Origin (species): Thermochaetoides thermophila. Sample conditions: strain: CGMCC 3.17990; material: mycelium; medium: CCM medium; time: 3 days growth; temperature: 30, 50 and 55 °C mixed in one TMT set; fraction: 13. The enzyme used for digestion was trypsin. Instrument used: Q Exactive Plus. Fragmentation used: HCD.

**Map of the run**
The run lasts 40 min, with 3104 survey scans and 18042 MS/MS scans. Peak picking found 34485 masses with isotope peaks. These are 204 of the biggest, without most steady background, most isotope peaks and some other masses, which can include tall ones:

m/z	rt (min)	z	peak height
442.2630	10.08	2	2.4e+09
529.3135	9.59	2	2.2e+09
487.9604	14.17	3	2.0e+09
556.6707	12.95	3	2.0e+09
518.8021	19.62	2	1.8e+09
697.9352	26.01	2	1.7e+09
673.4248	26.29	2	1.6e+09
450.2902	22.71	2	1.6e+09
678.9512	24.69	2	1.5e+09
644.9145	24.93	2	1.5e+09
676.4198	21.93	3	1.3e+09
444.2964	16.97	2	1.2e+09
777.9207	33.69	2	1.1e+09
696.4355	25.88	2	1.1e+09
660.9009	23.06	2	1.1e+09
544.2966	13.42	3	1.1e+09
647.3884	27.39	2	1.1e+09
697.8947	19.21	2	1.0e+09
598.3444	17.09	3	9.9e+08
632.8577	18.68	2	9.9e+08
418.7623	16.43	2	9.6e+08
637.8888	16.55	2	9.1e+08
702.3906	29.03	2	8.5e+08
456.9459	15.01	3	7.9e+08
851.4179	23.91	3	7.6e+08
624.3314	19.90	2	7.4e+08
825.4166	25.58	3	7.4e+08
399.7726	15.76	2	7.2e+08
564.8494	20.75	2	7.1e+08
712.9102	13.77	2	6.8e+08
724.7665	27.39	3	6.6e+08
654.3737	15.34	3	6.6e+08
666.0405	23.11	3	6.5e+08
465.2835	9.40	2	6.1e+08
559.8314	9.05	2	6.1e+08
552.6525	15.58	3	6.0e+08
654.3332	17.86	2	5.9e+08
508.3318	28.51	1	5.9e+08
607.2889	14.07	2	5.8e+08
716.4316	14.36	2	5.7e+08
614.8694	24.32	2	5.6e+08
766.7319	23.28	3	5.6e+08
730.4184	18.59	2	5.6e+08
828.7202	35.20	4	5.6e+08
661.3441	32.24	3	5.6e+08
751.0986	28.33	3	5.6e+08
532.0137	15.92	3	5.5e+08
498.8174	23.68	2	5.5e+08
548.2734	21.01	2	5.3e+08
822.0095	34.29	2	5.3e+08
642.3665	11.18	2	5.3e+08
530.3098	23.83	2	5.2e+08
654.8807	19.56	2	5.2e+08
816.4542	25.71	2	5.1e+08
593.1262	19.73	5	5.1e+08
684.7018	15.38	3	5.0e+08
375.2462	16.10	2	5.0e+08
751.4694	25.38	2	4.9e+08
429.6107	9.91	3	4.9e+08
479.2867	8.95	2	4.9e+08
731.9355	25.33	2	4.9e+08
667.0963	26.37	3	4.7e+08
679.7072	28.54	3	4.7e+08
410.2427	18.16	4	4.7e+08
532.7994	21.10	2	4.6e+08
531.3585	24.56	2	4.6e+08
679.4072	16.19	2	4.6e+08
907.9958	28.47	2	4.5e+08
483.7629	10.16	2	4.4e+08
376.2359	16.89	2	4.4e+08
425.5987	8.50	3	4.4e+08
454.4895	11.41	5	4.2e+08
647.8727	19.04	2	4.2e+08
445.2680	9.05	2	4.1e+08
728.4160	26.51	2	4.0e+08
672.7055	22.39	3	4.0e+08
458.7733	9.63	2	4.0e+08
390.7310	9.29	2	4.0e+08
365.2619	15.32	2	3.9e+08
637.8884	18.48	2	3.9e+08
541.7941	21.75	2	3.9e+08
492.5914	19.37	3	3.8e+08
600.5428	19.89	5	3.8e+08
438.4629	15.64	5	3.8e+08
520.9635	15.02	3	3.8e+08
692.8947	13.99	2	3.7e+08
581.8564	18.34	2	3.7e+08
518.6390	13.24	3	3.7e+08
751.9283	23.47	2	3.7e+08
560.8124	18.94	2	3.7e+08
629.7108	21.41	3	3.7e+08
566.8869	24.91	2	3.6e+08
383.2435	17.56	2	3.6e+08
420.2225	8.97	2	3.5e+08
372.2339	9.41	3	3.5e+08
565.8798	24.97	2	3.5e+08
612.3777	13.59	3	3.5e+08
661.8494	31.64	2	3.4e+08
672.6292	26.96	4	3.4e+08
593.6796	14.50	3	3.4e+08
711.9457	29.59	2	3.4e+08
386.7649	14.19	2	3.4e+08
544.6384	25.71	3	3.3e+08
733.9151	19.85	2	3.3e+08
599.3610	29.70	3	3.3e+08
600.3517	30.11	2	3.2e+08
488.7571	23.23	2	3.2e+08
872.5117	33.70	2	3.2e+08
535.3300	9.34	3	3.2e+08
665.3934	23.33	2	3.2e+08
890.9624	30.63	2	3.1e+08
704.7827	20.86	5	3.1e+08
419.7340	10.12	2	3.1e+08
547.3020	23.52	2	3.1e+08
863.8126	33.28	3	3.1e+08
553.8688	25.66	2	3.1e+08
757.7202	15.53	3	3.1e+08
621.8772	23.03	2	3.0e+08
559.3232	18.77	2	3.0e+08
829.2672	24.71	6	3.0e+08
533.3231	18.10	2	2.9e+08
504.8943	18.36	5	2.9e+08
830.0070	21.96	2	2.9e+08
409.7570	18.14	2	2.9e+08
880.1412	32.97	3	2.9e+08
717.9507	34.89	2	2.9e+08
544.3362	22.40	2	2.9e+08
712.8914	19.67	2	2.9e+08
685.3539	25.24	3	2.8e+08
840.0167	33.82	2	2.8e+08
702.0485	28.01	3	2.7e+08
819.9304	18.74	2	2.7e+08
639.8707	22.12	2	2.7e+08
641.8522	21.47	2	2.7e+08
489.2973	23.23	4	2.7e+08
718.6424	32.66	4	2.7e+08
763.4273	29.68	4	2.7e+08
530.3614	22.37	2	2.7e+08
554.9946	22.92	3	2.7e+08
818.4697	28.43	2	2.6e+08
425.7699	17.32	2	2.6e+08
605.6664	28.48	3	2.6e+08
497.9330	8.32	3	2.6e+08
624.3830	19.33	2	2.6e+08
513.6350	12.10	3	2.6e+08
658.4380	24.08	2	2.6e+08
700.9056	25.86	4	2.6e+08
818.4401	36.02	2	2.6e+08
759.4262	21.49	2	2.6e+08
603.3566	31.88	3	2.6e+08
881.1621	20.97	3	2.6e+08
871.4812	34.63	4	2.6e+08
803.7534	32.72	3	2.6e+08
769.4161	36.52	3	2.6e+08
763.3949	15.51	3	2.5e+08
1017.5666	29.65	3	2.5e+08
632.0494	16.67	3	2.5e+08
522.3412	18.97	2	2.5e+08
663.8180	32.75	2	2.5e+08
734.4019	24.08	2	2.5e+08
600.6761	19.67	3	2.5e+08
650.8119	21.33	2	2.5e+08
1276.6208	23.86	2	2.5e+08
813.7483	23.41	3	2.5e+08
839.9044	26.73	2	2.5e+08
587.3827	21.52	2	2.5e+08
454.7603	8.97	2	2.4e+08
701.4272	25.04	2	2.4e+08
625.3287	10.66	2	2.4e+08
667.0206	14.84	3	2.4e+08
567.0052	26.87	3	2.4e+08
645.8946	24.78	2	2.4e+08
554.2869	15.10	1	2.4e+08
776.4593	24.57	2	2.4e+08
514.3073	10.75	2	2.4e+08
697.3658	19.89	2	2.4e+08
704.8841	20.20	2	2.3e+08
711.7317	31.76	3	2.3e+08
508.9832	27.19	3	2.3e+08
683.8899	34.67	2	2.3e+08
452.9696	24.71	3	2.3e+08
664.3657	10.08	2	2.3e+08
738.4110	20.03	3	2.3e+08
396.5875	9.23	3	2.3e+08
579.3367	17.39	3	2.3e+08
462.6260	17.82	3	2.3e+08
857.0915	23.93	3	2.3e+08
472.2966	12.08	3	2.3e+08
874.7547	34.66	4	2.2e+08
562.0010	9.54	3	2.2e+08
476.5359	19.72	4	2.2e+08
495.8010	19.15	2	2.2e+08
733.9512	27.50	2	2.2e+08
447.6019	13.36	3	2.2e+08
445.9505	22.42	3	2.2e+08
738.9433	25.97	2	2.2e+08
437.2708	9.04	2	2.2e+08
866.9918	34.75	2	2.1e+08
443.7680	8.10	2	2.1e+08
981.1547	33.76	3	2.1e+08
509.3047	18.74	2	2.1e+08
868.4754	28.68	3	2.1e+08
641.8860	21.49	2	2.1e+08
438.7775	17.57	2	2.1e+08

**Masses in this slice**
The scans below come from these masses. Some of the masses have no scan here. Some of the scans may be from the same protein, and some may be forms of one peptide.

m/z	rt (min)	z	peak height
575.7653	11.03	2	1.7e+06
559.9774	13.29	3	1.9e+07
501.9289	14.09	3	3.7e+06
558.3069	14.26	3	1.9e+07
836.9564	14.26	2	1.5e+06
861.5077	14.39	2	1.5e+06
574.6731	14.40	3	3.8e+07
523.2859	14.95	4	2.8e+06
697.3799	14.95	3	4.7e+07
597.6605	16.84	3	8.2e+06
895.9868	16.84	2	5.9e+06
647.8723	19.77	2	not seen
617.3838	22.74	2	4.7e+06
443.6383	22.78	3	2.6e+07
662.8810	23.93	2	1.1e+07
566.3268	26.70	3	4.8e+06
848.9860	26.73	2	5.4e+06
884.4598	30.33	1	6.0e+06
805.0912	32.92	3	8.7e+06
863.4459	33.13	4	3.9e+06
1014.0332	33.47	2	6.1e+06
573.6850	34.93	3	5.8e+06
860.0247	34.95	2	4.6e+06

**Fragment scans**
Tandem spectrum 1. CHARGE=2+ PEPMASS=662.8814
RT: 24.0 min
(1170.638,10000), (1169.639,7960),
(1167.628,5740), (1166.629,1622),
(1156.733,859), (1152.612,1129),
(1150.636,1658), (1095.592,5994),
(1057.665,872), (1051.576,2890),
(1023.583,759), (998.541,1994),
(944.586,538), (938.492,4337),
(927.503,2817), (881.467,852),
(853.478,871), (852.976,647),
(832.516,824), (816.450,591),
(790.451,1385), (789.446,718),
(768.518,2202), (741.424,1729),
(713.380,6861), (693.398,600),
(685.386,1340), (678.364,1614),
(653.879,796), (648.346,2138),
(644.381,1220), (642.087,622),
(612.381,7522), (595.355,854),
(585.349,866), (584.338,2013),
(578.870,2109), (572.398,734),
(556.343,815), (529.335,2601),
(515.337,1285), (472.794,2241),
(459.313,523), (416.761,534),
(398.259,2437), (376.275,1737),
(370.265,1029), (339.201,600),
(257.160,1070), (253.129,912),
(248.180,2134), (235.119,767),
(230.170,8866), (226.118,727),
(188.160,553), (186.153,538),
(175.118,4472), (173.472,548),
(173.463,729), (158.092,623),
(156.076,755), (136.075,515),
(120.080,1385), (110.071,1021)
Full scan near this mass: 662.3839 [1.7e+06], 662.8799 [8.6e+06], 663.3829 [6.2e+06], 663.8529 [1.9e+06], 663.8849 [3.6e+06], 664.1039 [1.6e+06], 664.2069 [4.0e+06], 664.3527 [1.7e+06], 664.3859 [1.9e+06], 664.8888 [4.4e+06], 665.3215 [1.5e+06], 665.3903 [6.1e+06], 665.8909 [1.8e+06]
Peak labels:
| m/z | ion |
|---|---|
| 175.118 | y1 |
| 612.381 | y6 |
| 741.424 | y7 |
| 927.503 | y8 |
| 998.541 | y9 |
| 398.259 | b2 |
| 584.338 | b3 |
| 713.380 | b4 |
| 881.467 | b6 |
| 938.492 | b7 |
| 1051.576 | b8 |
| 1150.636 | b9 |
| 158.092 | y1-NH3 |
| 257.160 | y2-NH3 |
| 595.355 | y6-NH3 |
| 370.265 | a2 |
| 556.343 | a3 |
| 685.386 | a4 |
| 853.478 | a6 |
| 1023.583 | a8 |
| 653.879 | precursor-H2O²⁺ |
| 226.118 | internal-PAG |
| 339.201 | internal-PAGL |
| 230.170 | whole tag |
First choice: (tmt)-PAWEPAGLVR (99%)

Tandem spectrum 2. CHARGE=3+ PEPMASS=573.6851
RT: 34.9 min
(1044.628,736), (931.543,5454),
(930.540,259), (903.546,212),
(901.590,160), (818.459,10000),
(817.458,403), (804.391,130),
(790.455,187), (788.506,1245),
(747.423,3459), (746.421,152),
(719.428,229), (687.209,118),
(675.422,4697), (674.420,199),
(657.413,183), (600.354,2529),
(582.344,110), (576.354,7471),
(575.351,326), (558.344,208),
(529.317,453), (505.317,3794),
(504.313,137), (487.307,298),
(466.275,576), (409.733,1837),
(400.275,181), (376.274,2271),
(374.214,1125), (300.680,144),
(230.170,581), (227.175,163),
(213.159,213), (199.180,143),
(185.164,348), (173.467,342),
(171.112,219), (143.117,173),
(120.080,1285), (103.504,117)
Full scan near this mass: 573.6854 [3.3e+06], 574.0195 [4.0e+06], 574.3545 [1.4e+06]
Peak labels:
| m/z | ion |
|---|---|
| 376.274 | y1 |
| 505.317 | y2 |
| 576.354 | y3 |
| 675.422 | y4 |
| 788.506 | y5 |
| 901.590 | y6 |
| 400.275 | b2 |
| 529.317 | b3 |
| 600.354 | b4 |
| 747.423 | b5 |
| 818.459 | b6 |
| 931.543 | b7 |
| 1044.628 | b8 |
| 487.307 | y2-H2O |
| 558.344 | y3-H2O |
| 657.413 | y4-H2O |
| 582.344 | b4-H2O |
| 719.428 | a5 |
| 903.546 | a7 |
| 143.117 | internal-VA-CO |
| 171.112 | internal-VA |
| 185.164 | internal-LV-CO |
| 199.180 | internal-LL-CO |
| 213.159 | internal-LV |
| 227.175 | internal-LL |
| 120.080 | imm. F |
| 230.170 | whole tag |
First choice: (tmt)-AVEAFALLVAEK(tmt) (99%)

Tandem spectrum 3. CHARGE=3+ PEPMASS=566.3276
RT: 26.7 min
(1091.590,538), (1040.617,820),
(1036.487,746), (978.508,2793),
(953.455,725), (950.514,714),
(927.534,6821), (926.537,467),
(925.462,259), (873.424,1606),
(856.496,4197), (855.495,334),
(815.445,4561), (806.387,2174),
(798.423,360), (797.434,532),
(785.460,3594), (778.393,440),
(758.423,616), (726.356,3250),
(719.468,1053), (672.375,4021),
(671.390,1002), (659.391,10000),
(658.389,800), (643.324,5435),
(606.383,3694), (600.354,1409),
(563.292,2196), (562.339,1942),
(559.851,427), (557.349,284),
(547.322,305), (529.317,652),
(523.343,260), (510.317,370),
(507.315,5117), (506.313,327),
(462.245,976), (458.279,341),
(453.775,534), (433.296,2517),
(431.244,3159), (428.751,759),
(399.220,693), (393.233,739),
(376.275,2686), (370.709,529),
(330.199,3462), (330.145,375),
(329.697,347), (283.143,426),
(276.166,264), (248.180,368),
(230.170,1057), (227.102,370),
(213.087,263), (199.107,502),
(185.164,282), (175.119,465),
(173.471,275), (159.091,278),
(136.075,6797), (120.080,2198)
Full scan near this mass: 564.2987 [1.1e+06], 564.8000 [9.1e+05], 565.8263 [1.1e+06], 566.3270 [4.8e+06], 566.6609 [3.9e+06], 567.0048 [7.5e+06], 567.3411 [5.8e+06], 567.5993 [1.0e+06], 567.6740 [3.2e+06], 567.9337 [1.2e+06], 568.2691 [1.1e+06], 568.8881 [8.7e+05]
Peak labels:
| m/z | ion |
|---|---|
| 376.275 | y1 |
| 507.315 | y2 |
| 606.383 | y3 |
| 719.468 | y4 |
| 529.317 | b3 |
| 600.354 | b4 |
| 671.390 | b5 |
| 758.423 | b6 |
| 815.445 | b7 |
| 978.508 | b8 |
| 1091.590 | b9 |
| 797.434 | b7-H2O |
| 950.514 | a8 |
| 136.075 | imm. Y |
| 230.170 | whole tag |
First choice: (tmt)-GELAASGYLVMK(tmt) (99%)
Likely co-fragmented peptide: (tmt)-VEVDLAAIPEGK(tmt), 3+, precursor 567.01. Ions: y2 433.296, b2 458.279, b3 557.349, y3 562.339, y4 659.391, b4 672.375, b5 785.460, b6 856.496, b7 927.534, b8 1040.617

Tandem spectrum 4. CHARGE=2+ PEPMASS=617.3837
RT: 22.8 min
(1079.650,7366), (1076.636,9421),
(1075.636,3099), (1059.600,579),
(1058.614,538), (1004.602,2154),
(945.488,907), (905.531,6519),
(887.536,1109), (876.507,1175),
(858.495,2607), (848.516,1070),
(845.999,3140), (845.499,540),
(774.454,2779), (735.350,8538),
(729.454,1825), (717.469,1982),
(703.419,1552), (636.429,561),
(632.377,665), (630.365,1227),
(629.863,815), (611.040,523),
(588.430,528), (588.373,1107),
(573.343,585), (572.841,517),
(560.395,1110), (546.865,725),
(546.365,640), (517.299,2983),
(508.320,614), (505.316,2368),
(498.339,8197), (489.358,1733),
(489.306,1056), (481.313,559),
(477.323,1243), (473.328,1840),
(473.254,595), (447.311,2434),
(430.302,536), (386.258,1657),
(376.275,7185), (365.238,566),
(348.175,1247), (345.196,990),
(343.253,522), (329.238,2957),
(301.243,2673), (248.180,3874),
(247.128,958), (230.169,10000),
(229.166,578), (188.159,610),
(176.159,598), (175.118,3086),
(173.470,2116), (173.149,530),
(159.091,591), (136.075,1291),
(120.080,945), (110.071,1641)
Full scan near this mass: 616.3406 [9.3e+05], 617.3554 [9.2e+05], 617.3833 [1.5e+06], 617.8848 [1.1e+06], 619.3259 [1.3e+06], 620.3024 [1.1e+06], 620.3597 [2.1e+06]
Peak labels:
| m/z | ion |
|---|---|
| 376.275 | y1 |
| 505.316 | y2 |
| 717.469 | y4 |
| 848.516 | y5 |
| 905.531 | y6 |
| 329.238 | b1 |
| 386.258 | b2 |
| 517.299 | b3 |
| 729.454 | b5 |
| 858.495 | b6 |
| 301.243 | a1 |
| 489.306 | a3 |
| 230.169 | whole tag |
First choice: (tmt)-VGMVLEK(tmt) (95%)

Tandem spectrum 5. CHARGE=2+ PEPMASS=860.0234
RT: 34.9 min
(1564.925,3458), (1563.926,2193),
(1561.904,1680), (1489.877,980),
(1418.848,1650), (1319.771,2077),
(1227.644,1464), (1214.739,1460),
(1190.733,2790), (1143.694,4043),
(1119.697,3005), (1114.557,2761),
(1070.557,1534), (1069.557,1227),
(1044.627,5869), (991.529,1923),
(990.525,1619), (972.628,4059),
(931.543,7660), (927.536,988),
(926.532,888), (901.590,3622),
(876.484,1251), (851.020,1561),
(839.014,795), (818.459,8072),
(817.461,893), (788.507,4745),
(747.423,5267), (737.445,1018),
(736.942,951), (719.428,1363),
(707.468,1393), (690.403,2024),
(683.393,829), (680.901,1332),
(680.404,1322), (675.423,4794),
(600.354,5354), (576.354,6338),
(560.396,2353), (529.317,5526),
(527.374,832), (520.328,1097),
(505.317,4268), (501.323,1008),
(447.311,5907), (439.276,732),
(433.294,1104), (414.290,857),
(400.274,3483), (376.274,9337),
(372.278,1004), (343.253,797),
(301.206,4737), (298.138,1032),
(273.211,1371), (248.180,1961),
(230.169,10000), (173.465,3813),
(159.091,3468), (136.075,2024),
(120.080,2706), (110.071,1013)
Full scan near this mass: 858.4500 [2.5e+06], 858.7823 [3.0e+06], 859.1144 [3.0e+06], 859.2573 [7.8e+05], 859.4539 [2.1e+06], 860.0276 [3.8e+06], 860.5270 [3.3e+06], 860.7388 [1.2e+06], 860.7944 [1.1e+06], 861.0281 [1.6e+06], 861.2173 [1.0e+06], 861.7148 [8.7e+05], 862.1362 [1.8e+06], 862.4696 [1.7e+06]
Same neutral mass as scan 2, in a different charge state and at about the same time. The peaks in common include scan 2's b7, b8, y1, y2, y3, y4, y5 and y6.
Peak labels:
| m/z | ion |
|---|---|
| 376.274 | y1 |
| 505.317 | y2 |
| 576.354 | y3 |
| 675.423 | y4 |
| 788.507 | y5 |
| 901.590 | y6 |
| 972.628 | y7 |
| 1119.697 | y8 |
| 1190.733 | y9 |
| 1319.771 | y10 |
| 1418.848 | y11 |
| 301.206 | b1 |
| 400.274 | b2 |
| 529.317 | b3 |
| 600.354 | b4 |
| 747.423 | b5 |
| 818.459 | b6 |
| 931.543 | b7 |
| 1044.627 | b8 |
| 1143.694 | b9 |
| 1214.739 | b10 |
| 273.211 | a1 |
| 372.278 | a2 |
| 501.323 | a3 |
| 719.428 | a5 |
| 851.020 | precursor-H2O²⁺ |
| 120.080 | imm. F |
| 230.169 | whole tag |
First choice: (tmt)-AVEAFALLVAEK(tmt) (99%)
Likely co-fragmented peptide: (tmt)-ISM(ox)LWNWNTIDSC(cam)FIAK(tmt), 3+, precursor 858.45. Ions: y2 447.311, y3 560.396, b4 690.403, y4 707.468, b5 876.484, b6 990.525, y7 1069.557

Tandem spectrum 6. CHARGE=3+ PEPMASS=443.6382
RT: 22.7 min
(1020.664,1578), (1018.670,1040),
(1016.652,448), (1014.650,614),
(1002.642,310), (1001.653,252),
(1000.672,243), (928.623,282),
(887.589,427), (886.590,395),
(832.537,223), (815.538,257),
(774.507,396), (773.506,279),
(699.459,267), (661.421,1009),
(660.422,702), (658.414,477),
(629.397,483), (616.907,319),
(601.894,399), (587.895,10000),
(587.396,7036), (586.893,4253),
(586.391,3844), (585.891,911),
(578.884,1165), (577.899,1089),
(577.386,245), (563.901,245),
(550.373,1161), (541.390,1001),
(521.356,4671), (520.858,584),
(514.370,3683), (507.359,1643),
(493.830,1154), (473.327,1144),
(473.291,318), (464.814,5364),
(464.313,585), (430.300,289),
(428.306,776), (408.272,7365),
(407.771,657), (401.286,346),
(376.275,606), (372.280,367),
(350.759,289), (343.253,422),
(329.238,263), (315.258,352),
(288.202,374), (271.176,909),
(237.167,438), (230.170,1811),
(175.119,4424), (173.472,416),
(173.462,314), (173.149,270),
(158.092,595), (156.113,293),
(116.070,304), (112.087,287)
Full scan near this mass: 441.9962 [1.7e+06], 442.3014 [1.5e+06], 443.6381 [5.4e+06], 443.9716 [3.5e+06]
Peak labels:
| m/z | ion |
|---|---|
| 175.119 | y1 |
| 288.202 | y2 |
| 401.286 | y3 |
| 514.370 | y4 |
| 629.397 | y5 |
| 493.830 | y6²⁺ |
| 343.253 | b1 |
| 350.759 | b2²⁺ |
| 815.538 | b3 |
| 408.272 | b3²⁺ |
| 928.623 | b4 |
| 464.814 | b4²⁺ |
| 521.356 | b5²⁺ |
| 577.899 | b6²⁺ |
| 158.092 | y1-NH3 |
| 271.176 | y2-NH3 |
| 315.258 | a1 |
| 699.459 | internal-K(tmt)DLI |
| 112.087 | imm. R-NH3 |
| 230.170 | whole tag |
First choice: (tmt)-IK(tmt)DLIIR (50%); or (tmt)-LK(tmt)DLLLR (50%)
Mass alone cannot separate the I and L versions.

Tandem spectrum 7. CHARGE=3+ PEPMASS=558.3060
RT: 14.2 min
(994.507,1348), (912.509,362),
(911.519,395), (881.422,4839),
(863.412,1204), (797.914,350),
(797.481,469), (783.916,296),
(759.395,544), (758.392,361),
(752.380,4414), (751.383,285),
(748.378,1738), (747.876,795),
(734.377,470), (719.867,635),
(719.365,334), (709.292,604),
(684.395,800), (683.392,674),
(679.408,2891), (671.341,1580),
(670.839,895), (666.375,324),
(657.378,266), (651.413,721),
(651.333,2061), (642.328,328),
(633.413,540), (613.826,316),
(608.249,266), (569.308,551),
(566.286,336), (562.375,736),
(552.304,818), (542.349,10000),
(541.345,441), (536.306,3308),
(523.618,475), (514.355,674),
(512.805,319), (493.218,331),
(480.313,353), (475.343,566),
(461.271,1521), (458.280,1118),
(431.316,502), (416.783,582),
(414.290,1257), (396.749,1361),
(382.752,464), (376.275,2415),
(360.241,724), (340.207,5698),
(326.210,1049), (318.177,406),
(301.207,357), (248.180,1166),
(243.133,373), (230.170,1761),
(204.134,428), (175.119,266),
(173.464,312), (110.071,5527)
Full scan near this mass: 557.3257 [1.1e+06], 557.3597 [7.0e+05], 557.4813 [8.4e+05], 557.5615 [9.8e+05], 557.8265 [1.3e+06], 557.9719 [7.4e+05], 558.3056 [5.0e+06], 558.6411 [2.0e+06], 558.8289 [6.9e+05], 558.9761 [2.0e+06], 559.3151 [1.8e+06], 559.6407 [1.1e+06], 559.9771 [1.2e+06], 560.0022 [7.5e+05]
Peak labels:
| m/z | ion |
|---|---|
| 376.275 | y1 |
| 536.306 | y2 |
| 651.333 | y3 |
| 752.380 | y4 |
| 881.422 | y5 |
| 994.507 | y6 |
| 566.286 | y7²⁺ |
| 301.207 | b1 |
| 414.290 | b2 |
| 542.349 | b3 |
| 679.408 | b4 |
| 340.207 | b4²⁺ |
| 396.749 | b5²⁺ |
| 461.271 | b6²⁺ |
| 569.308 | b8²⁺ |
| 734.377 | y4-H2O |
| 863.412 | y5-H2O |
| 514.355 | a3 |
| 651.413 | a4 |
| 552.304 | precursor-H2O³⁺ |
| 243.133 | internal-LE |
| 110.071 | imm. H |
| 230.170 | whole tag |
First choice: (tmt)-ALQHLETDC(cam)K(tmt) (99%)

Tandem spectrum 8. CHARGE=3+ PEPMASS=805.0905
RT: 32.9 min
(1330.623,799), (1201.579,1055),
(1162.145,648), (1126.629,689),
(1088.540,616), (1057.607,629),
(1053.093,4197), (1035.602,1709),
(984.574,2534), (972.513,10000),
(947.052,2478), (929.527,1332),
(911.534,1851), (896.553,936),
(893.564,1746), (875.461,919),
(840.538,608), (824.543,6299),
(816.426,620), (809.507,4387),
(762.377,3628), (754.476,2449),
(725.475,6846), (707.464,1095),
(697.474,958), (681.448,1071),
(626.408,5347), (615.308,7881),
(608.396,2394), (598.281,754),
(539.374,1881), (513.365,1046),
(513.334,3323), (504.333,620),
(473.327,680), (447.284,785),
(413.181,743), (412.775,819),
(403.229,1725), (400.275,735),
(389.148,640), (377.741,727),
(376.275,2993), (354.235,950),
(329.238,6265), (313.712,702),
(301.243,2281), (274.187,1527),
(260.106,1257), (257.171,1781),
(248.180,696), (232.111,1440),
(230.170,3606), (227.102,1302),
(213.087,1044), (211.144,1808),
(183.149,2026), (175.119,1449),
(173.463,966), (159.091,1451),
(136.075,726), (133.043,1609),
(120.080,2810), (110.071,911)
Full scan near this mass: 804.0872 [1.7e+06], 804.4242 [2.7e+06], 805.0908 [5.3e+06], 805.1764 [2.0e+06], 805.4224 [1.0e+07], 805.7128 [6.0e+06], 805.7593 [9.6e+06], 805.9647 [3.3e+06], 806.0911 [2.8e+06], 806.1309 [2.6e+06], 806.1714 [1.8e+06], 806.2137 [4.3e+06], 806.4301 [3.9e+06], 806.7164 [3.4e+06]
Peak labels:
| m/z | ion |
|---|---|
| 175.119 | y1 |
| 274.187 | y2 |
| 403.229 | y3 |
| 615.308 | y5 |
| 762.377 | y6 |
| 875.461 | y7 |
| 972.513 | y8 |
| 1201.579 | y10 |
| 1330.623 | y11 |
| 329.238 | b1 |
| 539.374 | b3 |
| 626.408 | b4 |
| 725.475 | b5 |
| 824.543 | b6 |
| 984.574 | b7 |
| 598.281 | y5-NH3 |
| 608.396 | b4-H2O |
| 707.464 | b5-H2O |
| 301.243 | a1 |
| 183.149 | internal-PL-CO |
| 211.144 | internal-PL |
| 213.087 | internal-DP |
| 232.111 | internal-VC(cam)-CO |
| 260.106 | internal-VC(cam) |
| 389.148 | internal-C(cam)VE |
| 120.080 | imm. F |
| 133.043 | imm. C(cam) |
| 230.170 | whole tag |
First choice: (tmt)-VPLSVVC(cam)VENDPLFPDEVR (99%)

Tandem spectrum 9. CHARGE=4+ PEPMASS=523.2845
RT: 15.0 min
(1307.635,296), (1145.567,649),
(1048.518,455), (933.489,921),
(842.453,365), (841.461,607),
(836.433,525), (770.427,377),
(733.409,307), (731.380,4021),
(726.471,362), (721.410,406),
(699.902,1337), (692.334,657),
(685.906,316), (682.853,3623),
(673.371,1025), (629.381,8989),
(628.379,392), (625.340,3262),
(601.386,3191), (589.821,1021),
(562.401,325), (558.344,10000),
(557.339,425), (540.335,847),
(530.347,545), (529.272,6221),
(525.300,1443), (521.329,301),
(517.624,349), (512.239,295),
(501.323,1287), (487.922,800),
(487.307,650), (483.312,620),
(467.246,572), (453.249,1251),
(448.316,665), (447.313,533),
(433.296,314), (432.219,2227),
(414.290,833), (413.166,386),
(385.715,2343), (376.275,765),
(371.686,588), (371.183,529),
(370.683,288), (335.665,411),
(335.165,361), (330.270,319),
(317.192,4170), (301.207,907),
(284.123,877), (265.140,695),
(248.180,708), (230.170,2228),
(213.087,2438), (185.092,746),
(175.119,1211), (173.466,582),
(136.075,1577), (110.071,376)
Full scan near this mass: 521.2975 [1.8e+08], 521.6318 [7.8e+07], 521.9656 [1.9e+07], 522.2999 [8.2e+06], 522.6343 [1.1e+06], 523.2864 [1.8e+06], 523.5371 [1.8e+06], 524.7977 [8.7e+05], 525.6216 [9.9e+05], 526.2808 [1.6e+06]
Peak labels:
| m/z | ion |
|---|---|
| 175.119 | y1 |
| 317.192 | y3 |
| 432.219 | y4 |
| 529.272 | y5 |
| 265.140 | y5²⁺ |
| 692.334 | y6 |
| 525.300 | y7²⁺ |
| 589.821 | y8²⁺ |
| 625.340 | y9²⁺ |
| 682.853 | y10²⁺ |
| 731.380 | y11²⁺ |
| 487.922 | y11³⁺ |
| 301.207 | b1 |
| 414.290 | b2 |
| 501.323 | b3 |
| 558.344 | b4 |
| 629.381 | b5 |
| 841.461 | b7 |
| 699.902 | b10²⁺ |
| 483.312 | b3-H2O |
| 540.335 | b4-H2O |
| 530.347 | a4 |
| 601.386 | a5 |
| 185.092 | internal-PD-CO |
| 213.087 | internal-PD |
| 284.123 | internal-APD |
| 413.166 | internal-PDAE |
| 487.307 | internal-EK(tmt) |
| 521.329 | internal-K(tmt)Y |
| 673.371 | internal-DAEK(tmt) |
| 721.410 | internal-AEK(tmt)Y |
| 733.409 | internal-K(tmt)YPN(deam) |
| 770.427 | internal-PDAEK(tmt) |
| 933.489 | internal-PDAEK(tmt)Y |
| 136.075 | imm. Y |
| 230.170 | whole tag |
First choice: (tmt)-ALSGAPDAEK(tmt)YPN(deam)AAR (99%)

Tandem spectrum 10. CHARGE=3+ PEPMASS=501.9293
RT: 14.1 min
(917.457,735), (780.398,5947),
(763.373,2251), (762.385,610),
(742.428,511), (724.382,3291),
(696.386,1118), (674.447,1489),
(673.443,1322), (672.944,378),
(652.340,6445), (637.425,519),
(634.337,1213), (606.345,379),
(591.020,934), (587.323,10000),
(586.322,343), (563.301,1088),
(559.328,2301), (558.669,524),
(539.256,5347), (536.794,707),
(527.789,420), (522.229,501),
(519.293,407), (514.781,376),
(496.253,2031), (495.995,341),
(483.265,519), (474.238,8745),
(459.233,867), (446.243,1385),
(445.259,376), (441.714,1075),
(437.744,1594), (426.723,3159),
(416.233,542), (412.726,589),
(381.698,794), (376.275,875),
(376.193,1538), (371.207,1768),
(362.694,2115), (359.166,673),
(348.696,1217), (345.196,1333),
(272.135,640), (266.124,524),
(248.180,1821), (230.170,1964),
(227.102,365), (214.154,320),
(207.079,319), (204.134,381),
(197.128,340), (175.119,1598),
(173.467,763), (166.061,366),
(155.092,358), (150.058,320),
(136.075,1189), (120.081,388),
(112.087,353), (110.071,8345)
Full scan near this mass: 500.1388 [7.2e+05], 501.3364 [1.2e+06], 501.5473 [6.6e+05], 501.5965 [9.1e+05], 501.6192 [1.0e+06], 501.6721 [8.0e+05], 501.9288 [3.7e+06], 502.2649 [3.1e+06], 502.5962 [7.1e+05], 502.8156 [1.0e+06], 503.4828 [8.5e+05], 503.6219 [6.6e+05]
Peak labels:
| m/z | ion |
|---|---|
| 175.119 | y1 |
| 376.193 | y3 |
| 539.256 | y4 |
| 652.340 | y5 |
| 780.398 | y6 |
| 917.457 | y7 |
| 459.233 | y7²⁺ |
| 345.196 | b1 |
| 474.238 | b2 |
| 587.323 | b3 |
| 724.382 | b4 |
| 362.694 | b4²⁺ |
| 426.723 | b5²⁺ |
| 483.265 | b6²⁺ |
| 272.135 | y2-NH3 |
| 359.166 | y3-NH3 |
| 522.229 | y4-NH3 |
| 762.385 | y6-H2O |
| 763.373 | y6-NH3 |
| 381.698 | y6-H2O²⁺ |
| 446.243 | a2 |
| 559.328 | a3 |
| 696.386 | a4 |
| 496.253 | precursor-NH3³⁺ |
| 266.124 | internal-HQ |
| 110.071 | imm. H |
| 112.087 | imm. R-NH3 |
| 136.075 | imm. Y |
| 230.170 | whole tag |
First choice: (tmt)-DEIHQLYSNR (99%)

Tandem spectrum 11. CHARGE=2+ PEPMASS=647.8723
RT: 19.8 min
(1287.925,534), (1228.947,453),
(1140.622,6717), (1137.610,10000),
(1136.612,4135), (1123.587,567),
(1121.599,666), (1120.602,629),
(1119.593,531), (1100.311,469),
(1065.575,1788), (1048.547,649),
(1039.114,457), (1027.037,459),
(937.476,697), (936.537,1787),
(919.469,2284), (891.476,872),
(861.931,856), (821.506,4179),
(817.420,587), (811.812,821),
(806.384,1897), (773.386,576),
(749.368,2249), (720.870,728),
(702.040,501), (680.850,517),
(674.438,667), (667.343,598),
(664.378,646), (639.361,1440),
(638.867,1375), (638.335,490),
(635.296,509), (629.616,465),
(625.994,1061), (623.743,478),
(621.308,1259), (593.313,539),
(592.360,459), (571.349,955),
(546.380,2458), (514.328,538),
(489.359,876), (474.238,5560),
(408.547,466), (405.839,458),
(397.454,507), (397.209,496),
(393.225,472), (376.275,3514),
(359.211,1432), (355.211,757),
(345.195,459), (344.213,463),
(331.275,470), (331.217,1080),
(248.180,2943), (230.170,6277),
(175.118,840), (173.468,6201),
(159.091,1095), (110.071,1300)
Peak labels:
| m/z | ion |
|---|---|
| 376.275 | y1 |
| 489.359 | y2 |
| 546.380 | y3 |
| 674.438 | y4 |
| 821.506 | y5 |
| 936.537 | y6 |
| 359.211 | b1 |
| 474.238 | b2 |
| 621.308 | b3 |
| 749.368 | b4 |
| 806.384 | b5 |
| 919.469 | b6 |
| 331.217 | a1 |
| 593.313 | a3 |
| 891.476 | a6 |
| 638.867 | precursor-H2O²⁺ |
| 639.361 | precursor-NH3²⁺ |
| 230.170 | whole tag |
First choice: (tmt)-EDFQGLK(tmt) (99%)

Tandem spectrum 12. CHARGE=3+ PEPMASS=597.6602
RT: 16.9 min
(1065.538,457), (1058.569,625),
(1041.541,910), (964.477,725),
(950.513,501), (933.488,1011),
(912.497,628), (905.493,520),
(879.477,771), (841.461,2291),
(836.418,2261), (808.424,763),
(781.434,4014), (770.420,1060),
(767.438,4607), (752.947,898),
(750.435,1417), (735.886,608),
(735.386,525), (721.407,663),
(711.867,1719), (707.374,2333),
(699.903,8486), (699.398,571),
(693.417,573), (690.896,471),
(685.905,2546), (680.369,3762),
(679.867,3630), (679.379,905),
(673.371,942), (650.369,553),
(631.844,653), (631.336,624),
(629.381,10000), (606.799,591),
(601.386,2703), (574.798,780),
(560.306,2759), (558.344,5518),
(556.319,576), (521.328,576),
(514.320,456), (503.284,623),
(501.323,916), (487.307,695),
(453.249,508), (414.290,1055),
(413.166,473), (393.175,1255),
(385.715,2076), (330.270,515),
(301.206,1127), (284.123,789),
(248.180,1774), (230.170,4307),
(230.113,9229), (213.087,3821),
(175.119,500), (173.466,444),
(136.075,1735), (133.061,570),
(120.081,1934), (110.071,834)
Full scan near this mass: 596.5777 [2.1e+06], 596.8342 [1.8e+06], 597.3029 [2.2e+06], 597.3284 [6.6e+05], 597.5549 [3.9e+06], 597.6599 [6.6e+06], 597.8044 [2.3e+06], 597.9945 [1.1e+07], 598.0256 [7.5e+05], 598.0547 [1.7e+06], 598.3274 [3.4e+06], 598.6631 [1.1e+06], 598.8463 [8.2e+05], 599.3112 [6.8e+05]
Relative to scan 9, this peptide measures about 299.15 Da lighter. Recurring here: scan 9's b1, b2, b3, b4, b5, b7 and b10²⁺. Moved by the same mass: that scan's y6 to 393.175 (y3 here).
Peak labels:
| m/z | ion |
|---|---|
| 133.061 | y1 |
| 230.113 | y2 |
| 393.175 | y3 |
| 750.435 | y4 |
| 879.477 | y5 |
| 950.513 | y6 |
| 1065.538 | y7 |
| 301.206 | b1 |
| 414.290 | b2 |
| 501.323 | b3 |
| 558.344 | b4 |
| 629.381 | b5 |
| 841.461 | b7 |
| 912.497 | b8 |
| 1041.541 | b9 |
| 699.903 | b10²⁺ |
| 781.434 | b11²⁺ |
| 213.087 | y2-NH3 |
| 933.488 | y6-NH3 |
| 690.896 | b10-H2O²⁺ |
| 601.386 | a5 |
| 284.123 | internal-APD |
| 413.166 | internal-PDAE |
| 487.307 | internal-EK(tmt) |
| 521.328 | internal-K(tmt)Y |
| 650.369 | internal-EK(tmt)Y |
| 673.371 | internal-DAEK(tmt) |
| 721.407 | internal-AEK(tmt)Y |
| 770.420 | internal-PDAEK(tmt) |
| 136.075 | imm. Y |
| 230.170 | whole tag |
First choice: (tmt)-ALSGAPDAEK(tmt)YPN (99%)

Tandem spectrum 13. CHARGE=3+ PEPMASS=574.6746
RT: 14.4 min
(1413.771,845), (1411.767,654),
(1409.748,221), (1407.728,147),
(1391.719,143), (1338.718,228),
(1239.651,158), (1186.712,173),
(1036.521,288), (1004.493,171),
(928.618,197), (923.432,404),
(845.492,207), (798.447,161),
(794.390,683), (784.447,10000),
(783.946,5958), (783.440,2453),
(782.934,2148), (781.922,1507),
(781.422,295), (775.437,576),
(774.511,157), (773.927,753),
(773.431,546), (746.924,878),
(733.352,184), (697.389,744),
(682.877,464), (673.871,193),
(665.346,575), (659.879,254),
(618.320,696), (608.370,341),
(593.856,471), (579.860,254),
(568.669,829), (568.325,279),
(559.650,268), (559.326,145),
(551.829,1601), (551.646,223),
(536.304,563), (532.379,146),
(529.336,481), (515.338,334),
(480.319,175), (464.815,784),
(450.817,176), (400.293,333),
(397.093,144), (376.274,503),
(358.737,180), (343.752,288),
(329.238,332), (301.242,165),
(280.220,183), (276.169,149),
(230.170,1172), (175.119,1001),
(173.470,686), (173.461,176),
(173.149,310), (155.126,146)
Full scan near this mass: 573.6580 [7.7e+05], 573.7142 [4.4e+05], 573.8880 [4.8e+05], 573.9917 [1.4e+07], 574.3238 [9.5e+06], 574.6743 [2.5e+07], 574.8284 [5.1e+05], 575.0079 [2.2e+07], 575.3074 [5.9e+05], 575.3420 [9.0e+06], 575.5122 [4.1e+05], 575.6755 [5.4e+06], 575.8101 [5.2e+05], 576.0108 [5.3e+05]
Peak labels:
| m/z | ion |
|---|---|
| 376.274 | y1 |
| 536.304 | y2 |
| 665.346 | y3 |
| 794.390 | y4 |
| 923.432 | y5 |
| 1036.521 | y6 |
| 697.389 | y7²⁺ |
| 329.238 | b1 |
| 343.752 | b2²⁺ |
| 400.293 | b3²⁺ |
| 928.618 | b4 |
| 464.815 | b4²⁺ |
| 529.336 | b5²⁺ |
| 1186.712 | b6 |
| 593.856 | b6²⁺ |
| 673.871 | b7²⁺ |
| 301.242 | a1 |
| 568.669 | precursor-H2O³⁺ |
| 230.170 | whole tag |
First choice: (tmt)-VK(tmt)LEEEC(cam)K(tmt) (99%)

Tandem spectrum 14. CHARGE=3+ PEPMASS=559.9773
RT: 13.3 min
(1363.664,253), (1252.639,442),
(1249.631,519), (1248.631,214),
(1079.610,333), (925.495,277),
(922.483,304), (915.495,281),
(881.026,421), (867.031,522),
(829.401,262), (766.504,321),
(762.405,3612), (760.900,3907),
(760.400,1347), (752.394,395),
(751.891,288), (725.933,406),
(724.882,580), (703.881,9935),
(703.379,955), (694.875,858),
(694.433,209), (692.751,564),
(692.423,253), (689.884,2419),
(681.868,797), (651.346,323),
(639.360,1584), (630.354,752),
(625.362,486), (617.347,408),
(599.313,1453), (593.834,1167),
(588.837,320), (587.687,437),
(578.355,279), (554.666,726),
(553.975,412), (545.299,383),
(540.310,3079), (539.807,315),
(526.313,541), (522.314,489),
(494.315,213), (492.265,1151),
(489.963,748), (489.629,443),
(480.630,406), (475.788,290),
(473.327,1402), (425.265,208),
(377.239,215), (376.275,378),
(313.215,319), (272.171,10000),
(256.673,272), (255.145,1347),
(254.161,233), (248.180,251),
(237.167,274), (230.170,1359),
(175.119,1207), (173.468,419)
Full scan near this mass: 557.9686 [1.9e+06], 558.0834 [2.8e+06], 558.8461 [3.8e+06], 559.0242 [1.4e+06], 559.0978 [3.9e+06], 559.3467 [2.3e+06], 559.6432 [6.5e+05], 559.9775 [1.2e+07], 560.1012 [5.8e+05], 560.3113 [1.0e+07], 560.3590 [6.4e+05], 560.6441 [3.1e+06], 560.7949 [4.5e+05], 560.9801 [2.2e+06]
Peak labels:
| m/z | ion |
|---|---|
| 175.119 | y1 |
| 272.171 | y2 |
| 599.313 | y5 |
| 829.401 | y7 |
| 593.834 | y8²⁺ |
| 651.346 | y9²⁺ |
| 377.239 | b1 |
| 492.265 | b2 |
| 425.265 | b3²⁺ |
| 475.788 | b4²⁺ |
| 1079.610 | b5 |
| 540.310 | b5²⁺ |
| 588.837 | b6²⁺ |
| 639.360 | b7²⁺ |
| 703.881 | b8²⁺ |
| 254.161 | y2-H2O |
| 255.145 | y2-NH3 |
| 630.354 | b7-H2O²⁺ |
| 694.875 | b8-H2O²⁺ |
| 553.975 | precursor-H2O³⁺ |
| 703.379 | internal-DK(tmt)TE |
| 230.170 | whole tag |
First choice: (tmt)-FDK(tmt)TEPTEPR (99%)

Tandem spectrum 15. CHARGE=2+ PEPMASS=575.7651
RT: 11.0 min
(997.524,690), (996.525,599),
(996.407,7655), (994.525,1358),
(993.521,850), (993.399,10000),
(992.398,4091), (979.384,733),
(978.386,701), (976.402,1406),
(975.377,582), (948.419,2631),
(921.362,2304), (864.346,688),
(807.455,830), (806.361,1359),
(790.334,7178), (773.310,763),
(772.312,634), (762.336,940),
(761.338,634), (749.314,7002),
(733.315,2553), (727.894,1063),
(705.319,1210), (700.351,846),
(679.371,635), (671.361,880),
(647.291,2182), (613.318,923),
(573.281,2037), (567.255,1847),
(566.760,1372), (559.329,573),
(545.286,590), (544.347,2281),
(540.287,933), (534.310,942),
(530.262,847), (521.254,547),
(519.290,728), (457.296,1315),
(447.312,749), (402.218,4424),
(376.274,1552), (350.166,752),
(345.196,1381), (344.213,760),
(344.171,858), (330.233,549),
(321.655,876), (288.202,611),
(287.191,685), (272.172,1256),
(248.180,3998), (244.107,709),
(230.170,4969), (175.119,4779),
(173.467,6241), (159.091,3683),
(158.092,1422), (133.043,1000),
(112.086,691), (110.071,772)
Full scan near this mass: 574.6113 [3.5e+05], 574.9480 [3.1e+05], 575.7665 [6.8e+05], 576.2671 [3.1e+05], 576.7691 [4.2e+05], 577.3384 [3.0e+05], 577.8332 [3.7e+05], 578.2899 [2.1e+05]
Peak labels:
| m/z | ion |
|---|---|
| 175.119 | y1 |
| 749.314 | y6 |
| 864.346 | y7 |
| 287.191 | b1 |
| 402.218 | b2 |
| 573.281 | b4 |
| 733.315 | b5 |
| 790.334 | b6 |
| 158.092 | y1-NH3 |
| 344.171 | y2-NH3 |
| 773.310 | b6-NH3 |
| 545.286 | a4 |
| 705.319 | a5 |
| 762.336 | a6 |
| 566.760 | precursor-H2O²⁺ |
| 567.255 | precursor-NH3²⁺ |
| 112.086 | imm. R-NH3 |
| 133.043 | imm. C(cam) |
| 159.091 | imm. W |
| 230.170 | whole tag |
First choice: (tmt)-GDGNC(cam)GWR (99%)

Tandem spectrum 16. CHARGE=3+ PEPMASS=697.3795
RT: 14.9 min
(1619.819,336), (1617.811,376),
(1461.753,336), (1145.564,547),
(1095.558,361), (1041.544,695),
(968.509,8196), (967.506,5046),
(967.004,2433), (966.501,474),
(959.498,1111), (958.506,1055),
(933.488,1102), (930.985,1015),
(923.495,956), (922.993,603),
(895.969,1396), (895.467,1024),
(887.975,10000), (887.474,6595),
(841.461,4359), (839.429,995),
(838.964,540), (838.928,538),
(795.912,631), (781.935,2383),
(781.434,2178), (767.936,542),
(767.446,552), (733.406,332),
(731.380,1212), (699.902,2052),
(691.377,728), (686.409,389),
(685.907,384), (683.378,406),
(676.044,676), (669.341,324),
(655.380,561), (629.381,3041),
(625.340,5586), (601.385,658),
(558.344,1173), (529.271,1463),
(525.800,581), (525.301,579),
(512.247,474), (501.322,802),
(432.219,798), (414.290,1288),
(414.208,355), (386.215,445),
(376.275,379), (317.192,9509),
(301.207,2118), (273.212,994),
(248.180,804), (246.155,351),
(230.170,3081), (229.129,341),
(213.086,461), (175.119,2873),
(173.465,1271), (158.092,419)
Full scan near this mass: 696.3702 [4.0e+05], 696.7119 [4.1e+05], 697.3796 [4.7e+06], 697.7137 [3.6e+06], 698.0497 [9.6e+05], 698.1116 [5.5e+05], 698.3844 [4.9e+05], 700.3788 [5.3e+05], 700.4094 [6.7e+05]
The same neutral mass as scan 9, at another charge and at about the same time. Shared peaks include that scan's b10²⁺, y1, y3, y4, y5, y7²⁺, y9²⁺ and y11²⁺.
Peak labels:
| m/z | ion |
|---|---|
| 175.119 | y1 |
| 246.155 | y2 |
| 317.192 | y3 |
| 432.219 | y4 |
| 529.271 | y5 |
| 525.301 | y7²⁺ |
| 625.340 | y9²⁺ |
| 1461.753 | y11 |
| 731.380 | y11²⁺ |
| 838.928 | y14²⁺ |
| 895.467 | y15²⁺ |
| 301.207 | b1 |
| 414.290 | b2 |
| 501.322 | b3 |
| 558.344 | b4 |
| 629.381 | b5 |
| 841.461 | b7 |
| 1041.544 | b9 |
| 699.902 | b10²⁺ |
| 781.434 | b11²⁺ |
| 887.474 | b13²⁺ |
| 922.993 | b14²⁺ |
| 958.506 | b15²⁺ |
| 158.092 | y1-NH3 |
| 229.129 | y2-NH3 |
| 414.208 | y4-H2O |
| 512.247 | y5-NH3 |
| 273.212 | a1 |
| 601.385 | a5 |
| 691.377 | precursor-H2O³⁺ |
| 213.086 | internal-PD |
| 733.406 | internal-K(tmt)YPN(deam) |
| 933.488 | internal-PDAEK(tmt)Y |
| 230.170 | whole tag |
| 525.800 | y7²⁺ M+1 |
| 781.935 | b11²⁺ M+1 |
| 839.429 | y14²⁺ M+1 |
| 887.975 | b13²⁺ M+1 |
| 895.969 | y15²⁺ M+1 |
| 923.495 | b14²⁺ M+1 |
First choice: (tmt)-ALSGAPDAEK(tmt)YPN(deam)AAR (99%)

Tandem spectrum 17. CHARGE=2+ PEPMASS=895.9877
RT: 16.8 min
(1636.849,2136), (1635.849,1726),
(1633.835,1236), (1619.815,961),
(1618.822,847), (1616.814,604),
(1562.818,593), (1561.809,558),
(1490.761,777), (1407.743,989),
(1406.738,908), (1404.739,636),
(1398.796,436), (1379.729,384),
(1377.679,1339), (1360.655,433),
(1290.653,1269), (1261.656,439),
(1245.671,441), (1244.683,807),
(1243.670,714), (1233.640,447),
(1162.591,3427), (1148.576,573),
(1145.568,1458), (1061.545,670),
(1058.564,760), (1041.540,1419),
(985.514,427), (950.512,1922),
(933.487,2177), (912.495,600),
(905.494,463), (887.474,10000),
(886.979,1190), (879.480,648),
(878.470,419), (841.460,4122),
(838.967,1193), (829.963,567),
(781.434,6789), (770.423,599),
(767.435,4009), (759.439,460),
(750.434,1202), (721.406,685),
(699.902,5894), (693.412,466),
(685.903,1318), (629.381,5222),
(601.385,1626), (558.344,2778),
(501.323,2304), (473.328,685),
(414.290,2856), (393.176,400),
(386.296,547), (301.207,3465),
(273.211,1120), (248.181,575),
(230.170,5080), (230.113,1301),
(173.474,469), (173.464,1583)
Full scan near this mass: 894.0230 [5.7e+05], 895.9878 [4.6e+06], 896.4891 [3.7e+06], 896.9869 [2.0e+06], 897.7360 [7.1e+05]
The same neutral mass as scan 12, at another charge and at about the same time. Shared peaks include that scan's b9, b10²⁺, b11²⁺, y2, y3, y4, y5 and y6.
Peak labels:
| m/z | ion |
|---|---|
| 230.113 | y2 |
| 393.176 | y3 |
| 750.434 | y4 |
| 879.480 | y5 |
| 950.512 | y6 |
| 1162.591 | y8 |
| 1233.640 | y9 |
| 1290.653 | y10 |
| 1377.679 | y11 |
| 1490.761 | y12 |
| 301.207 | b1 |
| 414.290 | b2 |
| 501.323 | b3 |
| 558.344 | b4 |
| 629.381 | b5 |
| 841.460 | b7 |
| 912.495 | b8 |
| 1041.540 | b9 |
| 1398.796 | b10 |
| 699.902 | b10²⁺ |
| 781.434 | b11²⁺ |
| 829.963 | b12²⁺ |
| 933.487 | y6-NH3 |
| 1145.568 | y8-NH3 |
| 1360.655 | y11-NH3 |
| 273.211 | a1 |
| 386.296 | a2 |
| 473.328 | a3 |
| 601.385 | a5 |
| 886.979 | precursor-H2O²⁺ |
| 887.474 | precursor-NH3²⁺ |
| 721.406 | internal-AEK(tmt)Y |
| 770.423 | internal-PDAEK(tmt) |
| 230.170 | whole tag |
First choice: (tmt)-ALSGAPDAEK(tmt)YPN (99%)

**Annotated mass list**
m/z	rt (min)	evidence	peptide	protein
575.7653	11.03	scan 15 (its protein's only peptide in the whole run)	(tmt)-GDGNC(cam)GWR	ubiquitinyl hydrolase 1 (G0RYY9) (rests on one peptide)
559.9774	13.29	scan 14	(tmt)-FDK(tmt)TEPTEPR	K Homology domain-containing protein (G0S047)
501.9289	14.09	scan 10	(tmt)-DEIHQLYSNR	Uncharacterized protein (G0SH41)
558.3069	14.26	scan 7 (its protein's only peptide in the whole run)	(tmt)-ALQHLETDC(cam)K(tmt)	N-terminal acetyltransferase-like protein (G0S4M4) (rests on one peptide)
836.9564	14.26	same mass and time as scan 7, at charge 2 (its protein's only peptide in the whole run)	(tmt)-ALQHLETDC(cam)K(tmt)	N-terminal acetyltransferase-like protein (G0S4M4) (rests on one peptide)
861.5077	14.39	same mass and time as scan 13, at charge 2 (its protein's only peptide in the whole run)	(tmt)-VK(tmt)LEEEC(cam)K(tmt)	Cytochrome b-c1 complex subunit 6, mitochondrial (G0SA26) (rests on one peptide)
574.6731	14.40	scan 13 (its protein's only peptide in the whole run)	(tmt)-VK(tmt)LEEEC(cam)K(tmt)	Cytochrome b-c1 complex subunit 6, mitochondrial (G0SA26) (rests on one peptide)
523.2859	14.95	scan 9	(tmt)-ALSGAPDAEK(tmt)YPN(deam)AAR	Elongation factor 1-beta (G0SAU1)
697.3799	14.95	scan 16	(tmt)-ALSGAPDAEK(tmt)YPN(deam)AAR	Elongation factor 1-beta (G0SAU1)
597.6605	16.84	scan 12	(tmt)-ALSGAPDAEK(tmt)YPN	Elongation factor 1-beta (G0SAU1)
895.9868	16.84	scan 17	(tmt)-ALSGAPDAEK(tmt)YPN	Elongation factor 1-beta (G0SAU1)
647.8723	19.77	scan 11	(tmt)-EDFQGLK(tmt)	Dienelactone hydrolase domain-containing protein (G0SDD7)
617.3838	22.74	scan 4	(tmt)-VGMVLEK(tmt)	K Homology domain-containing protein (G0S047)
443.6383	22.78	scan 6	(tmt)-IK(tmt)DLIIR (I or L uncertain)	Long-chain fatty-acid-CoA ligase-like protein (G0S1U5)
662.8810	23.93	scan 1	(tmt)-PAWEPAGLVR	Uncharacterized protein (G0SH41)
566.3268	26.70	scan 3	(tmt)-GELAASGYLVMK(tmt)	Long-chain fatty-acid-CoA ligase-like protein (G0S1U5)
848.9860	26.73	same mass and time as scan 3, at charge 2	(tmt)-GELAASGYLVMK(tmt)	Long-chain fatty-acid-CoA ligase-like protein (G0S1U5)
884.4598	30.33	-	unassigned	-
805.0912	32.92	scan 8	(tmt)-VPLSVVC(cam)VENDPLFPDEVR	Dienelactone hydrolase domain-containing protein (G0SDD7)
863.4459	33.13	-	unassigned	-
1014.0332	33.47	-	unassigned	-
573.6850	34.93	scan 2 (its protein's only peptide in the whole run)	(tmt)-AVEAFALLVAEK(tmt)	UROS (Uroporphyrinogen-III cosynthetase)-like protein (G0SB09) (rests on one peptide)
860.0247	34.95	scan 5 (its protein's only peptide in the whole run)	(tmt)-AVEAFALLVAEK(tmt)	UROS (Uroporphyrinogen-III cosynthetase)-like protein (G0SB09) (rests on one peptide)

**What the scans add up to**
- Scans 1 and 10: 2 peptides of Uncharacterized protein (CTHT_0068610, G0SH41, Chaetomium thermophilum). These scans cover residues 110-129 of its 214 residues.
- Scans 3 and 6: 2 peptides of Long-chain fatty-acid-CoA ligase-like protein (CTHT_0014850, G0S1U5, Chaetomium thermophilum). These scans cover residues 499-510 and 557-563 of its 681 residues.
- Scans 4 and 14: 2 peptides of K Homology domain-containing protein (CTHT_0008720, G0S047, Chaetomium thermophilum). These scans cover residues 15-24 and 767-773 of its 852 residues.
- Scans 8 and 11: 2 peptides of Dienelactone hydrolase domain-containing protein (CTHT_0051420, G0SDD7, Chaetomium thermophilum). These scans cover residues 259-284 of its 339 residues.
- Scans 9, 12, 16 and 17: 2 peptides of Elongation factor 1-beta (CTHT_0047780, G0SAU1, Chaetomium thermophilum). These scans cover residues 40-55 of its 226 residues.